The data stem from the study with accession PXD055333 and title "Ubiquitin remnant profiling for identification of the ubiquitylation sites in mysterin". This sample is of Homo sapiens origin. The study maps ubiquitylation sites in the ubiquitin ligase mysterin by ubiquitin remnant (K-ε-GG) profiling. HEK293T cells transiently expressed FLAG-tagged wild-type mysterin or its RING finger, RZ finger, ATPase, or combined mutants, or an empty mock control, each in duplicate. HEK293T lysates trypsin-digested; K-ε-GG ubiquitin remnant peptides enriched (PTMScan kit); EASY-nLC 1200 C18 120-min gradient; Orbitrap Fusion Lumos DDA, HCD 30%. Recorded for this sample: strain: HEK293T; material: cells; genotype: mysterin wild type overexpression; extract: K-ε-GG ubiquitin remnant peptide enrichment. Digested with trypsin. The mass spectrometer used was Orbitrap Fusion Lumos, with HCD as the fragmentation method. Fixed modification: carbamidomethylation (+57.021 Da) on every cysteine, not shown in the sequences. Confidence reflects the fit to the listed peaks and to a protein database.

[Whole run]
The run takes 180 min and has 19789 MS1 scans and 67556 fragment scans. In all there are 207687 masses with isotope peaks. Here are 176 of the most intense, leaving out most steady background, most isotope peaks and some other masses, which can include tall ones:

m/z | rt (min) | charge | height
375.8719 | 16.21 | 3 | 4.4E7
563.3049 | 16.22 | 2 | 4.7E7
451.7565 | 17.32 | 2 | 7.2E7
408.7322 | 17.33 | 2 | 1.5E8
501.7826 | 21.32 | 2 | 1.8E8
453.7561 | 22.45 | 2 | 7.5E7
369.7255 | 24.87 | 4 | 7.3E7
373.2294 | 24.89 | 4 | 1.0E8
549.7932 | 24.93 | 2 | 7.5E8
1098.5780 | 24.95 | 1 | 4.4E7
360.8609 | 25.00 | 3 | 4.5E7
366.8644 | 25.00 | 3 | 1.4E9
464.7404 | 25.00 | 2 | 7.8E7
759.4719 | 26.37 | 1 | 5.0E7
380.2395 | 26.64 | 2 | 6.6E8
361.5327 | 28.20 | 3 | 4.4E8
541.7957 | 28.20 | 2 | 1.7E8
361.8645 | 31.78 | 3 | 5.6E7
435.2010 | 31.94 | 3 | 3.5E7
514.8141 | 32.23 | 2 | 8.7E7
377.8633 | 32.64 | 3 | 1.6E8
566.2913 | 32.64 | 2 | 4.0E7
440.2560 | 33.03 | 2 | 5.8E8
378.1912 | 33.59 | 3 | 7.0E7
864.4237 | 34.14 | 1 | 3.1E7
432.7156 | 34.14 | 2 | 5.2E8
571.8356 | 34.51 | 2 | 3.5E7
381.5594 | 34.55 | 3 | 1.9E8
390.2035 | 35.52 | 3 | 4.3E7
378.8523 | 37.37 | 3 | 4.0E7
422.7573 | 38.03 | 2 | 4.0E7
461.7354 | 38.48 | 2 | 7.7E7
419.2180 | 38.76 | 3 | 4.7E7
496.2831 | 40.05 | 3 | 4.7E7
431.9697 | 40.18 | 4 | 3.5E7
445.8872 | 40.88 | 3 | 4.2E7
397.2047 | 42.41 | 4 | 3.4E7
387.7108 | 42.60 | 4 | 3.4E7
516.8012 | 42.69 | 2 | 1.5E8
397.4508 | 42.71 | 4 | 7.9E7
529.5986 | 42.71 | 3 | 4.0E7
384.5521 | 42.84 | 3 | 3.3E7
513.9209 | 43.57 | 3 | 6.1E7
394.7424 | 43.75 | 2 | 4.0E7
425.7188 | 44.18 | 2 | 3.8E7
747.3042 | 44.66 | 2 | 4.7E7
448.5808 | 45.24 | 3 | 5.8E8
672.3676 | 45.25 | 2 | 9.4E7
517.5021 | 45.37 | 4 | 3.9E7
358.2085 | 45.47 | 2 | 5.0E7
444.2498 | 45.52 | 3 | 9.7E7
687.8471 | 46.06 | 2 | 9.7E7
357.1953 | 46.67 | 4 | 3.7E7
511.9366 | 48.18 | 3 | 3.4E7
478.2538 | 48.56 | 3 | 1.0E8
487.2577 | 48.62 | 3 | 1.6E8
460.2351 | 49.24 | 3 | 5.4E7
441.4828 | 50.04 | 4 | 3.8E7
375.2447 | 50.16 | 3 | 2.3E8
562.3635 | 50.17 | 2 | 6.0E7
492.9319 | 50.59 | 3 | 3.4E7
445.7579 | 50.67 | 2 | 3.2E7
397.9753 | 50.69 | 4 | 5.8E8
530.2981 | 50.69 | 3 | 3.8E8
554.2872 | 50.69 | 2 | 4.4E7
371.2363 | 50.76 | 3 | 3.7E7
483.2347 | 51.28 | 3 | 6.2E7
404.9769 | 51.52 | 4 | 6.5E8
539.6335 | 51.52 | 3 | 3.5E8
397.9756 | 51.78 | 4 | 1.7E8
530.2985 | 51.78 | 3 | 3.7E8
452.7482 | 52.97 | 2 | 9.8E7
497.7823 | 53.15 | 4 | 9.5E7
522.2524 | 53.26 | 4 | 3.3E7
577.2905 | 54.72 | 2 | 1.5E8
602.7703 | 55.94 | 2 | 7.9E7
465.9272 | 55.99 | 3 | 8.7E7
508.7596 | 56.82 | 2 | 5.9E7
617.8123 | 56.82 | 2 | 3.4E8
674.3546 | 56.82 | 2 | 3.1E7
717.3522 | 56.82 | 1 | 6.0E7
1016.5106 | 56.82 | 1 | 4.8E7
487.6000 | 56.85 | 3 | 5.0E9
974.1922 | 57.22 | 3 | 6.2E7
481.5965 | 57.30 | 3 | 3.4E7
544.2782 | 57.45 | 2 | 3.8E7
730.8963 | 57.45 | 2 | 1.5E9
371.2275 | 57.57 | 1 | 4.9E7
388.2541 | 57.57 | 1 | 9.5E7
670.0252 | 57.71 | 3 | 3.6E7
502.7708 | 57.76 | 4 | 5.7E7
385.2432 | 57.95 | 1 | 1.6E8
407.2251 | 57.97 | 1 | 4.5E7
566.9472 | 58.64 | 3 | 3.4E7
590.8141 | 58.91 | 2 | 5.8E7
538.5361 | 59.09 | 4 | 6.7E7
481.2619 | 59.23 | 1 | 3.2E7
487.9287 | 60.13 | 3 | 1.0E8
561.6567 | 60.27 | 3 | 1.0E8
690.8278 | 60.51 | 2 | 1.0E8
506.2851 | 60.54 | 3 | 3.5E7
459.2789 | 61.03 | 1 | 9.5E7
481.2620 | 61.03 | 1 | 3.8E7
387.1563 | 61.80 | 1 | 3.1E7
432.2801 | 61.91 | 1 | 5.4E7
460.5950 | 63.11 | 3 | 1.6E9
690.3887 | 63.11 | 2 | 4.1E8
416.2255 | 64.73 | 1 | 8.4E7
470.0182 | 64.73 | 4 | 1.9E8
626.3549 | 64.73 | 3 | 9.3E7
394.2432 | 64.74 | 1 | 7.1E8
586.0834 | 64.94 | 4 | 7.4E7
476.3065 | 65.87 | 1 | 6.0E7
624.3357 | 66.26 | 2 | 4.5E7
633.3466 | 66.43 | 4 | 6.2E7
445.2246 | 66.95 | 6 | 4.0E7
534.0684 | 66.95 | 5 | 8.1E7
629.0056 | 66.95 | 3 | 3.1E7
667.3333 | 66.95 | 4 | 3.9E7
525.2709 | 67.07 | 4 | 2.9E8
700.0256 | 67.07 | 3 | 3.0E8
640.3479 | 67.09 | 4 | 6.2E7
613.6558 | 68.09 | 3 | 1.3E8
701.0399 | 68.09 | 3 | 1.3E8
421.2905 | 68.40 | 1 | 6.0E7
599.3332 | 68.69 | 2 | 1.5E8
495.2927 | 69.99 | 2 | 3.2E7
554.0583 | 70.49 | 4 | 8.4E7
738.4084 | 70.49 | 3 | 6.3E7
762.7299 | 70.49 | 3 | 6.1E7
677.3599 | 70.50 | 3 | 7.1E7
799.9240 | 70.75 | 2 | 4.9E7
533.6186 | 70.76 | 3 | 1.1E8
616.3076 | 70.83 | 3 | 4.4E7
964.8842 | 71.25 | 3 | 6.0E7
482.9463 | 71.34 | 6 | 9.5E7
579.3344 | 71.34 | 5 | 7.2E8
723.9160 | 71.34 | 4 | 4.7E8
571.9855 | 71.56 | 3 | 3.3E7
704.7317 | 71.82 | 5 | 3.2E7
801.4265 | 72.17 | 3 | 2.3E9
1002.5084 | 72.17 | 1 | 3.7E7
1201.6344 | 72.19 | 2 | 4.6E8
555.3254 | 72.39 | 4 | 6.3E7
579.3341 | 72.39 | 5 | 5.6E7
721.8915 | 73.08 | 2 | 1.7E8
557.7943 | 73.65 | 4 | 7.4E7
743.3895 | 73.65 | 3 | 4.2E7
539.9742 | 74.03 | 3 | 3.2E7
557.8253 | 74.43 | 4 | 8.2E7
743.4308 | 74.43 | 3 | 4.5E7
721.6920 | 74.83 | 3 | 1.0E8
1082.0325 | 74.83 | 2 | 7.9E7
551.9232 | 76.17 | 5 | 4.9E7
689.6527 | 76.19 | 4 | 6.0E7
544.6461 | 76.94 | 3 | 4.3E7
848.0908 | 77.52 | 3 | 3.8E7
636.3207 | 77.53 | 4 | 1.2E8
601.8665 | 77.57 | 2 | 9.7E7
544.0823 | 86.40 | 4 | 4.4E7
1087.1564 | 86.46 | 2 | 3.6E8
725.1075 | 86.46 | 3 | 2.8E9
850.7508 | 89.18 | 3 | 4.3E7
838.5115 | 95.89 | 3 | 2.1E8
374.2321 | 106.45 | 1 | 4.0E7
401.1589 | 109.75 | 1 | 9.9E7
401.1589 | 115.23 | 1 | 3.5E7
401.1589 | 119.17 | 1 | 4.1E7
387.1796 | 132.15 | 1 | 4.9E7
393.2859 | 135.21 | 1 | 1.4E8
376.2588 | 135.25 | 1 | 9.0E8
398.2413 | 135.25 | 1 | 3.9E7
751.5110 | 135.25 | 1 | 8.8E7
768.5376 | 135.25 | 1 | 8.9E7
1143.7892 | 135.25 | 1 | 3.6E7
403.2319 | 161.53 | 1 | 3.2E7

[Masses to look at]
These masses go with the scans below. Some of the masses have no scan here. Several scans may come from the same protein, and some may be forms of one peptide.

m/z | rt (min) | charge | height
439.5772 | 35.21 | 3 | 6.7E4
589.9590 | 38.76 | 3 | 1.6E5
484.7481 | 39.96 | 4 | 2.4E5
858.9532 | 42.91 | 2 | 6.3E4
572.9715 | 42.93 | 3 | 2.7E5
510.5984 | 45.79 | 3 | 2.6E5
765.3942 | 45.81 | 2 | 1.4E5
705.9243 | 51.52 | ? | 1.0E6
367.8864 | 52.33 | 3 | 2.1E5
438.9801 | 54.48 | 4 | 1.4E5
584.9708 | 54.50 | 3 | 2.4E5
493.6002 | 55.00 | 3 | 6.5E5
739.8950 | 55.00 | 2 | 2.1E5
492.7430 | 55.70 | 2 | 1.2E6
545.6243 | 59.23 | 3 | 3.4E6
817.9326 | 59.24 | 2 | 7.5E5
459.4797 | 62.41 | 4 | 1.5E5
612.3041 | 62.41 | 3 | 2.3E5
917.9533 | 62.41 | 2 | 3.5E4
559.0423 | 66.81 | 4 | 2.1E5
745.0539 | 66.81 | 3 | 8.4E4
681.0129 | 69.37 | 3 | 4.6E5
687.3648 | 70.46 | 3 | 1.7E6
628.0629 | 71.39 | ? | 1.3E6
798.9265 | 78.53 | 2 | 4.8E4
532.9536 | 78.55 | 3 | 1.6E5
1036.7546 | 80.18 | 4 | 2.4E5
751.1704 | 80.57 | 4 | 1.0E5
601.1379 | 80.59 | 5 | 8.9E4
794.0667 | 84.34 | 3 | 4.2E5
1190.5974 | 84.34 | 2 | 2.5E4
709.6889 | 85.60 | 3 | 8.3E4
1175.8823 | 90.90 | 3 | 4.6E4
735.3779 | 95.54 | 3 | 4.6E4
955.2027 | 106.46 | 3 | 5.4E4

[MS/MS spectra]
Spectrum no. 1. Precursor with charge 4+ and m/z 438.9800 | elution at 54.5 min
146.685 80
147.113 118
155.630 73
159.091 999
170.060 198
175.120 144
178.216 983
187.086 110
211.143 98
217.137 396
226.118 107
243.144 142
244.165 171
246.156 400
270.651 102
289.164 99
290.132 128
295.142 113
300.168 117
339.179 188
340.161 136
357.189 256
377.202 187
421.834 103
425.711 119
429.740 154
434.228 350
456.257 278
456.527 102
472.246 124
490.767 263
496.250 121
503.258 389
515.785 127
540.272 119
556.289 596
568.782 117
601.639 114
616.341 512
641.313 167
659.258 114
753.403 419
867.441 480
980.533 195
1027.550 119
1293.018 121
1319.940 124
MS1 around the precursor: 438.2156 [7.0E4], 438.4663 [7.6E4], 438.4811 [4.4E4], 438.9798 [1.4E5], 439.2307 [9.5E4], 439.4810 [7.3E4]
Peptide: K(gg)NVWMINHLQEAR (0.99)
From: Palmitoyltransferase ZDHHC17 (ZDHHC17, Q8IUH5)
Ion assignments: 175.120 y1, 246.156 y2, 503.258 y4, 616.341 y5, 753.403 y6, 377.202 y6^2, 867.441 y7, 434.228 y7^2, 980.533 y8, 490.767 y8^2, 556.289 y9^2, 357.189 b2, 456.257 b3, 425.711 y7-NH3^2, 339.179 b2-H2O, 340.161 b2-NH3, 159.091 imm W

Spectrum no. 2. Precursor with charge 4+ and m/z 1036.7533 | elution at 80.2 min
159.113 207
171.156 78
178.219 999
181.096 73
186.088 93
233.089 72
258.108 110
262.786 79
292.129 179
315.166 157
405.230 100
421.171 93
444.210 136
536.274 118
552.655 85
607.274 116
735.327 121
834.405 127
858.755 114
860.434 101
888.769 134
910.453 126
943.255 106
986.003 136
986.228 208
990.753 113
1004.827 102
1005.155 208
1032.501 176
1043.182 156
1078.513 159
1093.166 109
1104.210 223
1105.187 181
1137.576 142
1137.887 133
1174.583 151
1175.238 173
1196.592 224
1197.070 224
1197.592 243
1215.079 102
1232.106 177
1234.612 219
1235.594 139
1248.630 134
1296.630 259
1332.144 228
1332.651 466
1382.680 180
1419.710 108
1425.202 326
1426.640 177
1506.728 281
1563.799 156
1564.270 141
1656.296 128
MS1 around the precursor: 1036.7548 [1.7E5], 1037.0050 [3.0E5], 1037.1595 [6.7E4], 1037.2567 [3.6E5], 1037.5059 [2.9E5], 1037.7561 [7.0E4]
Peptide: unassigned

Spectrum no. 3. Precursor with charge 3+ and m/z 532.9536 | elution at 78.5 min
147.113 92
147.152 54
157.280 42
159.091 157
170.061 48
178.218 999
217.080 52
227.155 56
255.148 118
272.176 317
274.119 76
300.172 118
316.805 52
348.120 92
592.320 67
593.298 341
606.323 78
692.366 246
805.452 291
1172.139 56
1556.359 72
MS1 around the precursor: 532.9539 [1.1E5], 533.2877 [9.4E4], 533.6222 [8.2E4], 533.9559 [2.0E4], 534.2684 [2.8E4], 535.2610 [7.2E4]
Peptide: WISYK(gg)LVSEMVK (0.90)
From: Serine/threonine-protein phosphatase 4 regulatory subunit 1 (PPP4R1, Q8TF05)
Ion assignments: 147.113 y1, 593.298 y5, 692.366 y6, 805.452 y7, 300.172 b2, 272.176 a2, 606.323 internal-ISYK(gg), 159.091 imm W

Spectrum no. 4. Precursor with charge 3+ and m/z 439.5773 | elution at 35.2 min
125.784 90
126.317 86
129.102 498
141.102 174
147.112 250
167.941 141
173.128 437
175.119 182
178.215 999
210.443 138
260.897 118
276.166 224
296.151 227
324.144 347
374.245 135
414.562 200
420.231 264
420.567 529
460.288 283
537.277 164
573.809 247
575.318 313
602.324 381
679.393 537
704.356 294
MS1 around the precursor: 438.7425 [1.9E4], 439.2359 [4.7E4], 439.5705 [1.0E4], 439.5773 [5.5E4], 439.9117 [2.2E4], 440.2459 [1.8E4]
Peptide: LK(gg)EKEDALTR (0.60); else LKEK(gg)EDALTR (0.35)
Localization is not certain.
From: DnaJ homolog subfamily C member 1 (DNAJC1, Q96KC8)
Ion assignments under the best match: 175.119 y1, 276.166 y2, 460.288 y4, 575.318 y5, 704.356 y6, 602.324 y9^2

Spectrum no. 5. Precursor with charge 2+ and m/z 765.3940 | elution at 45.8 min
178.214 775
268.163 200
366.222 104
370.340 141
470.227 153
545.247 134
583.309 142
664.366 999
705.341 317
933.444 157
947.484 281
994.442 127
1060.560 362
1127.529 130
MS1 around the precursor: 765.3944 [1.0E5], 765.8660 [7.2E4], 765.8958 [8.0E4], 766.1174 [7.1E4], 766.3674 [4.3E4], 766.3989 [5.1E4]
Peptide: SDPGIIK(gg)ATEEQK (0.90)
From: Palmitoyltransferase ZDHHC17 (ZDHHC17, Q8IUH5)
Ion assignments: 705.341 y6, 947.484 y7, 1060.560 y8, 664.366 y11^2, 470.227 b5, 583.309 b6

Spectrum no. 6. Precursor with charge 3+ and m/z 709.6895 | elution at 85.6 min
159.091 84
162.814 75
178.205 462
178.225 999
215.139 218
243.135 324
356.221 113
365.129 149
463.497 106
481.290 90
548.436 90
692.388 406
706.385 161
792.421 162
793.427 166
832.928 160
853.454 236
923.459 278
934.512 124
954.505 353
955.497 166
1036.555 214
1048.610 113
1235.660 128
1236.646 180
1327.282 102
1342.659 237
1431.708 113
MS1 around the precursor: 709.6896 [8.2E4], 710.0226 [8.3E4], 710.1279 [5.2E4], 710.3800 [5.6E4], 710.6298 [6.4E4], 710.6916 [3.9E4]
Peptide: FGCVWK(gg)AQLMNDFVAVK (0.90)
From: Activin receptor type-2B (ACVR2B, Q13705)
Ion assignments: 792.421 y7, 923.459 y8, 1036.555 y9, 1235.660 y11, 365.129 b3, 159.091 imm W, 793.427 y7 isotope

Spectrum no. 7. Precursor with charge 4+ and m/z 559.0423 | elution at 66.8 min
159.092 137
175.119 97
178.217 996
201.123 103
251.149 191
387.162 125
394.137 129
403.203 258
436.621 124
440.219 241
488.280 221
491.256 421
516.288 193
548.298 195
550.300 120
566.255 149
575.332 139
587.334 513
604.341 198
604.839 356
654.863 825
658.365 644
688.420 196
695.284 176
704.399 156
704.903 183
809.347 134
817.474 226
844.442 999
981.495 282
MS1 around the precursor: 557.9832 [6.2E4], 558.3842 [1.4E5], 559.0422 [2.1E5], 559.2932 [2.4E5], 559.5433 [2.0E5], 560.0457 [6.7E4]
Peptide: QPDK(gg)ENVTLLHWAAINNR (0.99)
From: Palmitoyltransferase ZDHHC17 (ZDHHC17, Q8IUH5)
Ion assignments: 175.119 y1, 403.203 y3, 516.288 y4, 587.334 y5, 658.365 y6, 844.442 y7, 981.495 y8, 491.256 y8^2, 604.341 y10^2, 654.863 y11^2, 704.399 y12^2, 566.255 b4-NH3, 809.347 b6-NH3, 201.123 internal-VT, 251.149 internal-LH, 159.092 imm W, 704.903 y12^2 isotope

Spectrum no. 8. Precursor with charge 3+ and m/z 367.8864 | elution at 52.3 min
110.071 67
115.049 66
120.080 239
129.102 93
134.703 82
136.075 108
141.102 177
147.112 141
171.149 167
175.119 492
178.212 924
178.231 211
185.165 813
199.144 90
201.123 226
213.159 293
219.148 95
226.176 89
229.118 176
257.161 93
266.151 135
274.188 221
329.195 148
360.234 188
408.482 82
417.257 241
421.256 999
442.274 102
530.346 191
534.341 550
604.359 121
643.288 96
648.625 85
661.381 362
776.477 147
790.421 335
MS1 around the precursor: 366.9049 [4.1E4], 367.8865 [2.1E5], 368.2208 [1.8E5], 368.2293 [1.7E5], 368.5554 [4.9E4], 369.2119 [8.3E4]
Peptide: IVVEMIK(gg)R (0.95)
From: Exportin-5 (XPO5, Q9HAV4)
Ion assignments: 175.119 y1, 417.257 y2, 530.346 y3, 661.381 y4, 790.421 y5, 213.159 b2, 257.161 y3-NH3^2, 185.165 a2

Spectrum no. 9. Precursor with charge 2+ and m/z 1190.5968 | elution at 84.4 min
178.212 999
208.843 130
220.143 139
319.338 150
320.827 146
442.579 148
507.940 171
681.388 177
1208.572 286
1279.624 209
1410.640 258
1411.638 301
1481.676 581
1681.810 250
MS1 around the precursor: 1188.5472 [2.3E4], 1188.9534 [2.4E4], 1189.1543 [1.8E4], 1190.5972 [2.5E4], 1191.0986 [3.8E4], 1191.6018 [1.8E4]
Peptide: LIEETISIAMATK(gg)ENMTSQR (0.90)
From: Golgi SNAP receptor complex member 1 (GOSR1, O95249)
Ion assignments: 1208.572 y9, 1279.624 y10, 1410.640 y11, 1481.676 y12, 1681.810 y14, 681.388 b6-H2O, 1411.638 y11 isotope

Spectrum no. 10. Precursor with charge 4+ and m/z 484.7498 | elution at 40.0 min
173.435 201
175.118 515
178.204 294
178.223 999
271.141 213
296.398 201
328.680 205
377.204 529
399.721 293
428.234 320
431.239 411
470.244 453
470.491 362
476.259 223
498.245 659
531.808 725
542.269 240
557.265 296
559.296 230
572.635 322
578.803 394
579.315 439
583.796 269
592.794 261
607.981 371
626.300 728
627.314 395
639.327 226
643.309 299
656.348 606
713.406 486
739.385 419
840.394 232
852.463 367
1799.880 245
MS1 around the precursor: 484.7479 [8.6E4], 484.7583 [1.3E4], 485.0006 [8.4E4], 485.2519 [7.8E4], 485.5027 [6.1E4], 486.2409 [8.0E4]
Peptide: FEPGKPPGDTHGQVGTRR (0.60); else anything else (0.40)
From: Activin receptor type-2B (ACVR2B, Q13705), if the peptide is right
Ion assignments: 175.118 y1, 559.296 b5, 656.348 b6, 328.680 b6^2, 377.204 b7^2, 583.796 y11-NH3^2, 542.269 b5-NH3, 271.141 b5-H2O^2, 639.327 b6-NH3

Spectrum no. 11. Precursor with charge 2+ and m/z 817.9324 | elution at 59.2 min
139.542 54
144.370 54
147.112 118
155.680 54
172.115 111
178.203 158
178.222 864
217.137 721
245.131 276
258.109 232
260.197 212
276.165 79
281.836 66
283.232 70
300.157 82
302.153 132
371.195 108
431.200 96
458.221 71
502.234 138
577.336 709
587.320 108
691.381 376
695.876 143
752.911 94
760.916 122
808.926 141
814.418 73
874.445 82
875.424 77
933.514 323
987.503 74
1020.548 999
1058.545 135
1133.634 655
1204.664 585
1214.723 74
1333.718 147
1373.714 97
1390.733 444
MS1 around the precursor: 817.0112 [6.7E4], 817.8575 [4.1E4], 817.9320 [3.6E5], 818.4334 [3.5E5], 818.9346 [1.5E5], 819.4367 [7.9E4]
Peptide: MLGEALSK(gg)NPGYIK (0.99)
From: Prohibitin-2 (PHB2, Q99623)
Ion assignments: 147.112 y1, 260.197 y2, 577.336 y5, 691.381 y6, 933.514 y7, 1020.548 y8, 1133.634 y9, 1204.664 y10, 1333.718 y11, 1390.733 y12, 695.876 y12^2, 245.131 b2, 302.153 b3, 431.200 b4, 502.234 b5, 1058.545 b9, 1373.714 y12-NH3, 217.137 a2, 808.926 prec-H2O^2, 258.109 internal-GEA, 300.157 internal-LGE, 371.195 internal-LGEA

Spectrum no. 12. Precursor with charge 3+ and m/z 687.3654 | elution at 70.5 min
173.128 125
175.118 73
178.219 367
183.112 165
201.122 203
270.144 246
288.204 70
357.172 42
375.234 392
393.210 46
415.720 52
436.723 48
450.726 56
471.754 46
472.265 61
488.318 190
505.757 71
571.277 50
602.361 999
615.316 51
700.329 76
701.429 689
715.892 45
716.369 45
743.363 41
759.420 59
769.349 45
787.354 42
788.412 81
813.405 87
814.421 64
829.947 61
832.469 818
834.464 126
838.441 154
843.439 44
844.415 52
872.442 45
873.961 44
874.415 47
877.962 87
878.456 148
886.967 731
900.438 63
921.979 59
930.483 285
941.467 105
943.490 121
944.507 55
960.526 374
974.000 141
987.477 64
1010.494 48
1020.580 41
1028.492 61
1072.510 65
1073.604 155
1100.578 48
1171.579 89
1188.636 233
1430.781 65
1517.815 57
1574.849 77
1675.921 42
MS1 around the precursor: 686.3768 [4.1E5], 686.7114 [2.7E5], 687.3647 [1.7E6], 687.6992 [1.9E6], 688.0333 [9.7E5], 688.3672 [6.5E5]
Peptide: ISSPTGSK(gg)DLQMVNISLR (0.99)
From: Prohibitin-2 (PHB2, Q99623)
Ion assignments: 175.118 y1, 288.204 y2, 375.234 y3, 488.318 y4, 602.361 y5, 701.429 y6, 832.469 y7, 960.526 y8, 1073.604 y9, 1188.636 y10, 1430.781 y11, 715.892 y11^2, 1517.815 y12, 759.420 y12^2, 1574.849 y13, 838.441 y14^2, 886.967 y15^2, 930.483 y16^2, 974.000 y17^2, 201.122 b2, 872.442 b8, 436.723 b8^2, 987.477 b9, 843.439 b15^2, 943.490 b17^2, 471.754 y8-H2O^2, 877.962 y15-H2O^2, 878.456 y15-NH3^2, 921.979 y16-NH3^2, 183.112 b2-H2O, 270.144 b3-H2O, 173.128 a2, 700.329 internal-PTGSK(gg)D

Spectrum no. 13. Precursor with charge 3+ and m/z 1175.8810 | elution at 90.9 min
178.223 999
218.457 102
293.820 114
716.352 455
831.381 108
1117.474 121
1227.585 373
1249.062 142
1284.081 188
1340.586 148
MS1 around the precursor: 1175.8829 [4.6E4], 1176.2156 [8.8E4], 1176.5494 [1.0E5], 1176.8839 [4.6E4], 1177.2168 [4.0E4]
Peptide: VLSDVDAFIAYVGTDQK(gg)SCDPGLEDPCGLNR (0.60); else anything else (0.40)
From: Exportin-5 (XPO5, Q9HAV4), if the peptide is right
Ion assignments: 716.352 y6, 831.381 y7, 1227.585 y11

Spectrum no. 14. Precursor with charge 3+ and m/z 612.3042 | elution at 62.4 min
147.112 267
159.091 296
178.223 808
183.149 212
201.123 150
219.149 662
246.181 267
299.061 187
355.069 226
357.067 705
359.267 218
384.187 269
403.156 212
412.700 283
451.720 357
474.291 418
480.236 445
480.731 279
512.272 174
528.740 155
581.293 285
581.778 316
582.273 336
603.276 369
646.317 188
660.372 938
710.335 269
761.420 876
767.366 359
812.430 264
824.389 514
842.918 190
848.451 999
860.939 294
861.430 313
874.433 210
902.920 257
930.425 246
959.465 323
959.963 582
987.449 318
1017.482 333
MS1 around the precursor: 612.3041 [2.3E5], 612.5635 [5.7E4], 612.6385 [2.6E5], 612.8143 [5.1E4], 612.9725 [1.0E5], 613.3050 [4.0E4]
Peptide: K(gg)THIDDYSTWDIVK (0.99)
From: Palmitoyltransferase ZDHHC17 (ZDHHC17, Q8IUH5)
Ion assignments: 147.112 y1, 246.181 y2, 359.267 y3, 474.291 y4, 660.372 y5, 761.420 y6, 848.451 y7, 824.389 b6, 412.700 b6^2, 987.449 b7, 528.740 b8-H2O^2, 959.465 a7, 159.091 imm W

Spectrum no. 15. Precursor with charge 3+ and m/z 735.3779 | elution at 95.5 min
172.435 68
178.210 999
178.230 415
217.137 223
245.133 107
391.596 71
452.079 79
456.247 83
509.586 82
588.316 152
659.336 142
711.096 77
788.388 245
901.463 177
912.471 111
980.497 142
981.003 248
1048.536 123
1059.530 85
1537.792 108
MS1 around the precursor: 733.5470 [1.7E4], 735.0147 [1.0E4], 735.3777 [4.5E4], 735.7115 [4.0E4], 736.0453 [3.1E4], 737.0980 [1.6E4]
Peptide: MIPK(gg)VEWSAFLEAADNLR (0.90)
From: Multifunctional methyltransferase subunit TRM112-like protein (TRMT112, Q9UI30)
Ion assignments: 588.316 y5, 659.336 y6, 788.388 y7, 901.463 y8, 1048.536 y9, 980.497 y16^2, 245.133 b2, 217.137 a2, 981.003 y16^2 isotope

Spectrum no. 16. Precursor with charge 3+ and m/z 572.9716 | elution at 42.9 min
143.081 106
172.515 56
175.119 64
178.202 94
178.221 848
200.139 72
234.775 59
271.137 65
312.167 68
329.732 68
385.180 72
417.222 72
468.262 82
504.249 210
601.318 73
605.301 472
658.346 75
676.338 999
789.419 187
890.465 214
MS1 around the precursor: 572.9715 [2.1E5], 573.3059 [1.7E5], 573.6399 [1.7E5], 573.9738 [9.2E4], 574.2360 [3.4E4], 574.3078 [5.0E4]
Peptide: AAQNISK(gg)TIATSQNR (0.99)
From: Prohibitin-2 (PHB2, Q99623)
Ion assignments: 175.119 y1, 417.222 y3, 504.249 y4, 605.301 y5, 676.338 y6, 789.419 y7, 890.465 y8, 143.081 b2, 271.137 b3, 385.180 b4, 601.318 y10-H2O^2, 658.346 y11-NH3^2

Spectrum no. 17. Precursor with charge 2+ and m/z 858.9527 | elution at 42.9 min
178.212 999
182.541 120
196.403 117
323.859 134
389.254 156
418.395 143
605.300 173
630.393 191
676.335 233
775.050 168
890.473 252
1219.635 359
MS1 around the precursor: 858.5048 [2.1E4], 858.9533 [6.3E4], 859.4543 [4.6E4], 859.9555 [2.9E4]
Same neutral mass as scan 16, at another charge and at about the same time. Shared peaks include that scan's y5, y6 and y8.
Peptide: AAQNISK(gg)TIATSQNR (0.90)
From: Prohibitin-2 (PHB2, Q99623)
Ion assignments: 605.300 y5, 676.335 y6, 890.473 y8, 1219.635 y10

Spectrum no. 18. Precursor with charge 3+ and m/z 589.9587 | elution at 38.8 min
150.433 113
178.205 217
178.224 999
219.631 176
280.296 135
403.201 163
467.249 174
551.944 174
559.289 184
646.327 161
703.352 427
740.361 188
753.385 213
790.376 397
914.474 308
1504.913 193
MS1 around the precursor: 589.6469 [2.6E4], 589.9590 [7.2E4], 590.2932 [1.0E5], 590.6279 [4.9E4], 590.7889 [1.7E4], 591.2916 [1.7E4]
Peptide: KDIESYK(gg)SGSGVNNR (0.70); else K(gg)DIESYKSGSGVNNR (0.20)
Localization is not certain.
From: Golgi SNAP receptor complex member 1 (GOSR1, O95249)
Ion assignments under the best match: 403.201 y3, 559.289 y5, 646.327 y6, 703.352 y7, 790.376 y8, 740.361 b13^2

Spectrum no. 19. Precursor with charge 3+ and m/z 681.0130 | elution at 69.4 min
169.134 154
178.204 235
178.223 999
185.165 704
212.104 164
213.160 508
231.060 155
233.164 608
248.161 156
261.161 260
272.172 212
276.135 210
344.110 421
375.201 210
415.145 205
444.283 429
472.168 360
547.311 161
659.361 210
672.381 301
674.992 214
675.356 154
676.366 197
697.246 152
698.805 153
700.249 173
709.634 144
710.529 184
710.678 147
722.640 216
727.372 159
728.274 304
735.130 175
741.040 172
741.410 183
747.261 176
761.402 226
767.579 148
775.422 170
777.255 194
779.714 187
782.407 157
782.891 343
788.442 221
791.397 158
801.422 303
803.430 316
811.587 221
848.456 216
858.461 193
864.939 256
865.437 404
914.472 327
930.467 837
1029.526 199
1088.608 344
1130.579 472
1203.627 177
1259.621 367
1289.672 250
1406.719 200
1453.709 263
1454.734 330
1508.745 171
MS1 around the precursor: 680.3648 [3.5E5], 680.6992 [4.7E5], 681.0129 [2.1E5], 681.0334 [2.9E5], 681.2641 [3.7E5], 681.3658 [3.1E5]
Peptide: LFSSVTFETVEESK(gg)APR (0.99)
From: Exportin-5 (XPO5, Q9HAV4)
Ion assignments: 272.172 y2, 672.381 y5, 801.422 y6, 930.467 y7, 1029.526 y8, 1130.579 y9, 1259.621 y10, 261.161 b2, 782.407 b7, 233.164 a2

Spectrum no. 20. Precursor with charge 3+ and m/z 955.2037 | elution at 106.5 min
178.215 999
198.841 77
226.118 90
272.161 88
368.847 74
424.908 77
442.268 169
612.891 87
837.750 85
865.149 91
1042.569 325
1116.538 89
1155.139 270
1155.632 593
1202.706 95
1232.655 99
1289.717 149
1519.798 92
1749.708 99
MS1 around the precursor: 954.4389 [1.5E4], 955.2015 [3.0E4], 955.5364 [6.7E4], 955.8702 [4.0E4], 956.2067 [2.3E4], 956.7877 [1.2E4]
Peptide: SAILGLPQPLLELNDSPVFK(gg)TVLER (0.90)
From: Exportin-5 (XPO5, Q9HAV4)
Ion assignments: 1202.706 y9, 1289.717 y10, 1042.569 y17^2, 1155.139 y19^2, 272.161 b3, 442.268 b5, 1155.632 y19^2 isotope

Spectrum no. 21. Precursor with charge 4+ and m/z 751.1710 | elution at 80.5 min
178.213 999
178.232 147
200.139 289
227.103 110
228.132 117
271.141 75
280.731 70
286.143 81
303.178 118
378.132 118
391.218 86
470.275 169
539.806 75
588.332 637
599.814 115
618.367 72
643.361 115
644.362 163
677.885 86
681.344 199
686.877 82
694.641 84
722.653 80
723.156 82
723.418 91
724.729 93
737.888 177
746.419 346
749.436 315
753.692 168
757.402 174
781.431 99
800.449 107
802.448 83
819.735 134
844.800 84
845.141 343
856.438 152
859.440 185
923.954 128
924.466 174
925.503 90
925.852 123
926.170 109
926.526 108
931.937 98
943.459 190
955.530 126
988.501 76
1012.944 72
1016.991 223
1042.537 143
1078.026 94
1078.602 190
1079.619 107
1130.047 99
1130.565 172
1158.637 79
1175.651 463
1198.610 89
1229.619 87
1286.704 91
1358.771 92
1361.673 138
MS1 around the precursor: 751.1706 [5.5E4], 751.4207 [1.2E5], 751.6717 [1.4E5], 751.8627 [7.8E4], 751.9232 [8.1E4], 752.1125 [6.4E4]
Peptide: NIK(gg)ATDLRPIYISVQPPSLHVLEQR (0.90)
From: Guanylate kinase (GUK1, Q16774)
Ion assignments: 303.178 y2, 644.362 y5, 781.431 y6, 391.218 y6^2, 1078.602 y9, 539.806 y9^2, 1175.651 y10, 588.332 y10^2, 844.800 y22^3, 925.503 y23^3, 228.132 b2, 470.275 b3, 800.449 b13^2, 1158.637 y10-NH3, 1286.704 y11-NH3, 643.361 y11-H2O^2, 200.139 a2

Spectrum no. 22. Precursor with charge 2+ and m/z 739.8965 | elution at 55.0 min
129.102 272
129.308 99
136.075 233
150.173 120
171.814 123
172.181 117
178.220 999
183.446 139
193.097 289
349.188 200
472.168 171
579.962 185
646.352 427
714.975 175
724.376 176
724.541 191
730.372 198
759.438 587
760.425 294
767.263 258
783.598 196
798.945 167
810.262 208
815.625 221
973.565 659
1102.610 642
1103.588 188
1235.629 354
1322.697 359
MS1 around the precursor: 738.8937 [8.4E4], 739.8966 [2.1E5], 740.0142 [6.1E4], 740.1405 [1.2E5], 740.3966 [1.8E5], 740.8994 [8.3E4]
Peptide: GVGYETILK(gg)EQK (0.85); else anything else (0.15)
From: G-protein coupled receptor family C group 5 member C (GPRC5C, Q9NQ84)
Ion assignments: 646.352 y4, 759.438 y5, 973.565 y7, 1102.610 y8, 1322.697 y10, 129.102 a2, 136.075 imm Y

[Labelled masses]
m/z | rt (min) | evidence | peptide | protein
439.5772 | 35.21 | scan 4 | LK(gg)EKEDALTR (site uncertain) | DNAJC1
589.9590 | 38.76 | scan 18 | KDIESYK(gg)SGSGVNNR (site uncertain) | GOSR1
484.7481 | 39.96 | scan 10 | FEPGKPPGDTHGQVGTRR (uncertain) | ACVR2B, if the peptide is right
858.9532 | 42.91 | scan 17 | AAQNISK(gg)TIATSQNR | PHB2
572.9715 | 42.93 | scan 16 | AAQNISK(gg)TIATSQNR | PHB2
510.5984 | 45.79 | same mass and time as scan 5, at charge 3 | SDPGIIK(gg)ATEEQK | ZDHHC17
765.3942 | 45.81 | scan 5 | SDPGIIK(gg)ATEEQK | ZDHHC17
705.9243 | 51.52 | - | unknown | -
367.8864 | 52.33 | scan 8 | IVVEMIK(gg)R | XPO5
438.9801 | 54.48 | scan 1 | K(gg)NVWMINHLQEAR | ZDHHC17
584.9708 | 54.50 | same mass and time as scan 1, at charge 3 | K(gg)NVWMINHLQEAR | ZDHHC17
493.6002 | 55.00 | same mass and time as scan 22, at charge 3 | GVGYETILK(gg)EQK | GPRC5C
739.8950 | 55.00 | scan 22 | GVGYETILK(gg)EQK | GPRC5C
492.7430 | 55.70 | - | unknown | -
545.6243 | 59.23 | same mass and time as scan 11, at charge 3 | MLGEALSK(gg)NPGYIK | PHB2
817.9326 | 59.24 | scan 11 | MLGEALSK(gg)NPGYIK | PHB2
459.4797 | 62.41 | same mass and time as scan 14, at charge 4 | K(gg)THIDDYSTWDIVK | ZDHHC17
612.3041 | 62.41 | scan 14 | K(gg)THIDDYSTWDIVK | ZDHHC17
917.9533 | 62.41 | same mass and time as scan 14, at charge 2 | K(gg)THIDDYSTWDIVK | ZDHHC17
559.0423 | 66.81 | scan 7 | QPDK(gg)ENVTLLHWAAINNR | ZDHHC17
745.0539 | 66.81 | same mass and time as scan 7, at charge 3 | QPDK(gg)ENVTLLHWAAINNR | ZDHHC17
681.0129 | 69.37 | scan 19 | LFSSVTFETVEESK(gg)APR | XPO5
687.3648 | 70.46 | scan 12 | ISSPTGSK(gg)DLQMVNISLR | PHB2
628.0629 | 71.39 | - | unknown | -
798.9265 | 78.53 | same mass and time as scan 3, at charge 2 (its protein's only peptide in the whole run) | WISYK(gg)LVSEMVK | PPP4R1 (rests on one peptide)
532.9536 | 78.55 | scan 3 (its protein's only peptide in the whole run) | WISYK(gg)LVSEMVK | PPP4R1 (rests on one peptide)
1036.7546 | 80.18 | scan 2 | unknown | -
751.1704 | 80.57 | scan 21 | NIK(gg)ATDLRPIYISVQPPSLHVLEQR | GUK1
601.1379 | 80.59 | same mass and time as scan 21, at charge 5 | NIK(gg)ATDLRPIYISVQPPSLHVLEQR | GUK1
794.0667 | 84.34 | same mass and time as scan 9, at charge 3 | LIEETISIAMATK(gg)ENMTSQR | GOSR1
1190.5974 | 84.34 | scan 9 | LIEETISIAMATK(gg)ENMTSQR | GOSR1
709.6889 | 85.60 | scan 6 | FGCVWK(gg)AQLMNDFVAVK | ACVR2B
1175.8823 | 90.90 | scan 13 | VLSDVDAFIAYVGTDQK(gg)SCDPGLEDPCGLNR (uncertain) | XPO5, if the peptide is right
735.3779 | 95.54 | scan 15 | MIPK(gg)VEWSAFLEAADNLR | TRMT112
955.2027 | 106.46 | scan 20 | SAILGLPQPLLELNDSPVFK(gg)TVLER | XPO5

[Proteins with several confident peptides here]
- Scans 1, 5, 7 and 14: 4 peptides of Palmitoyltransferase ZDHHC17 (ZDHHC17, Q8IUH5). These scans cover residues 50-63, 85-102, 269-281 and 408-420 of its 632 residues.
- Scans 8, 19 and 20: 3 peptides of Exportin-5 (XPO5, Q9HAV4). These scans cover residues 119-126, 577-593 and 811-835 of its 1204 residues. Scan 13 may belong here too.
- Scans 9 and 18: 2 peptides of Golgi SNAP receptor complex member 1 (GOSR1, O95249). These scans cover residues 144-158 and 176-195 of its 250 residues.
- Scans 11, 12, 16 and 17: 3 peptides of Prohibitin-2 (PHB2, Q99623). These scans cover residues 90-107, 237-250 and 256-270 of its 299 residues.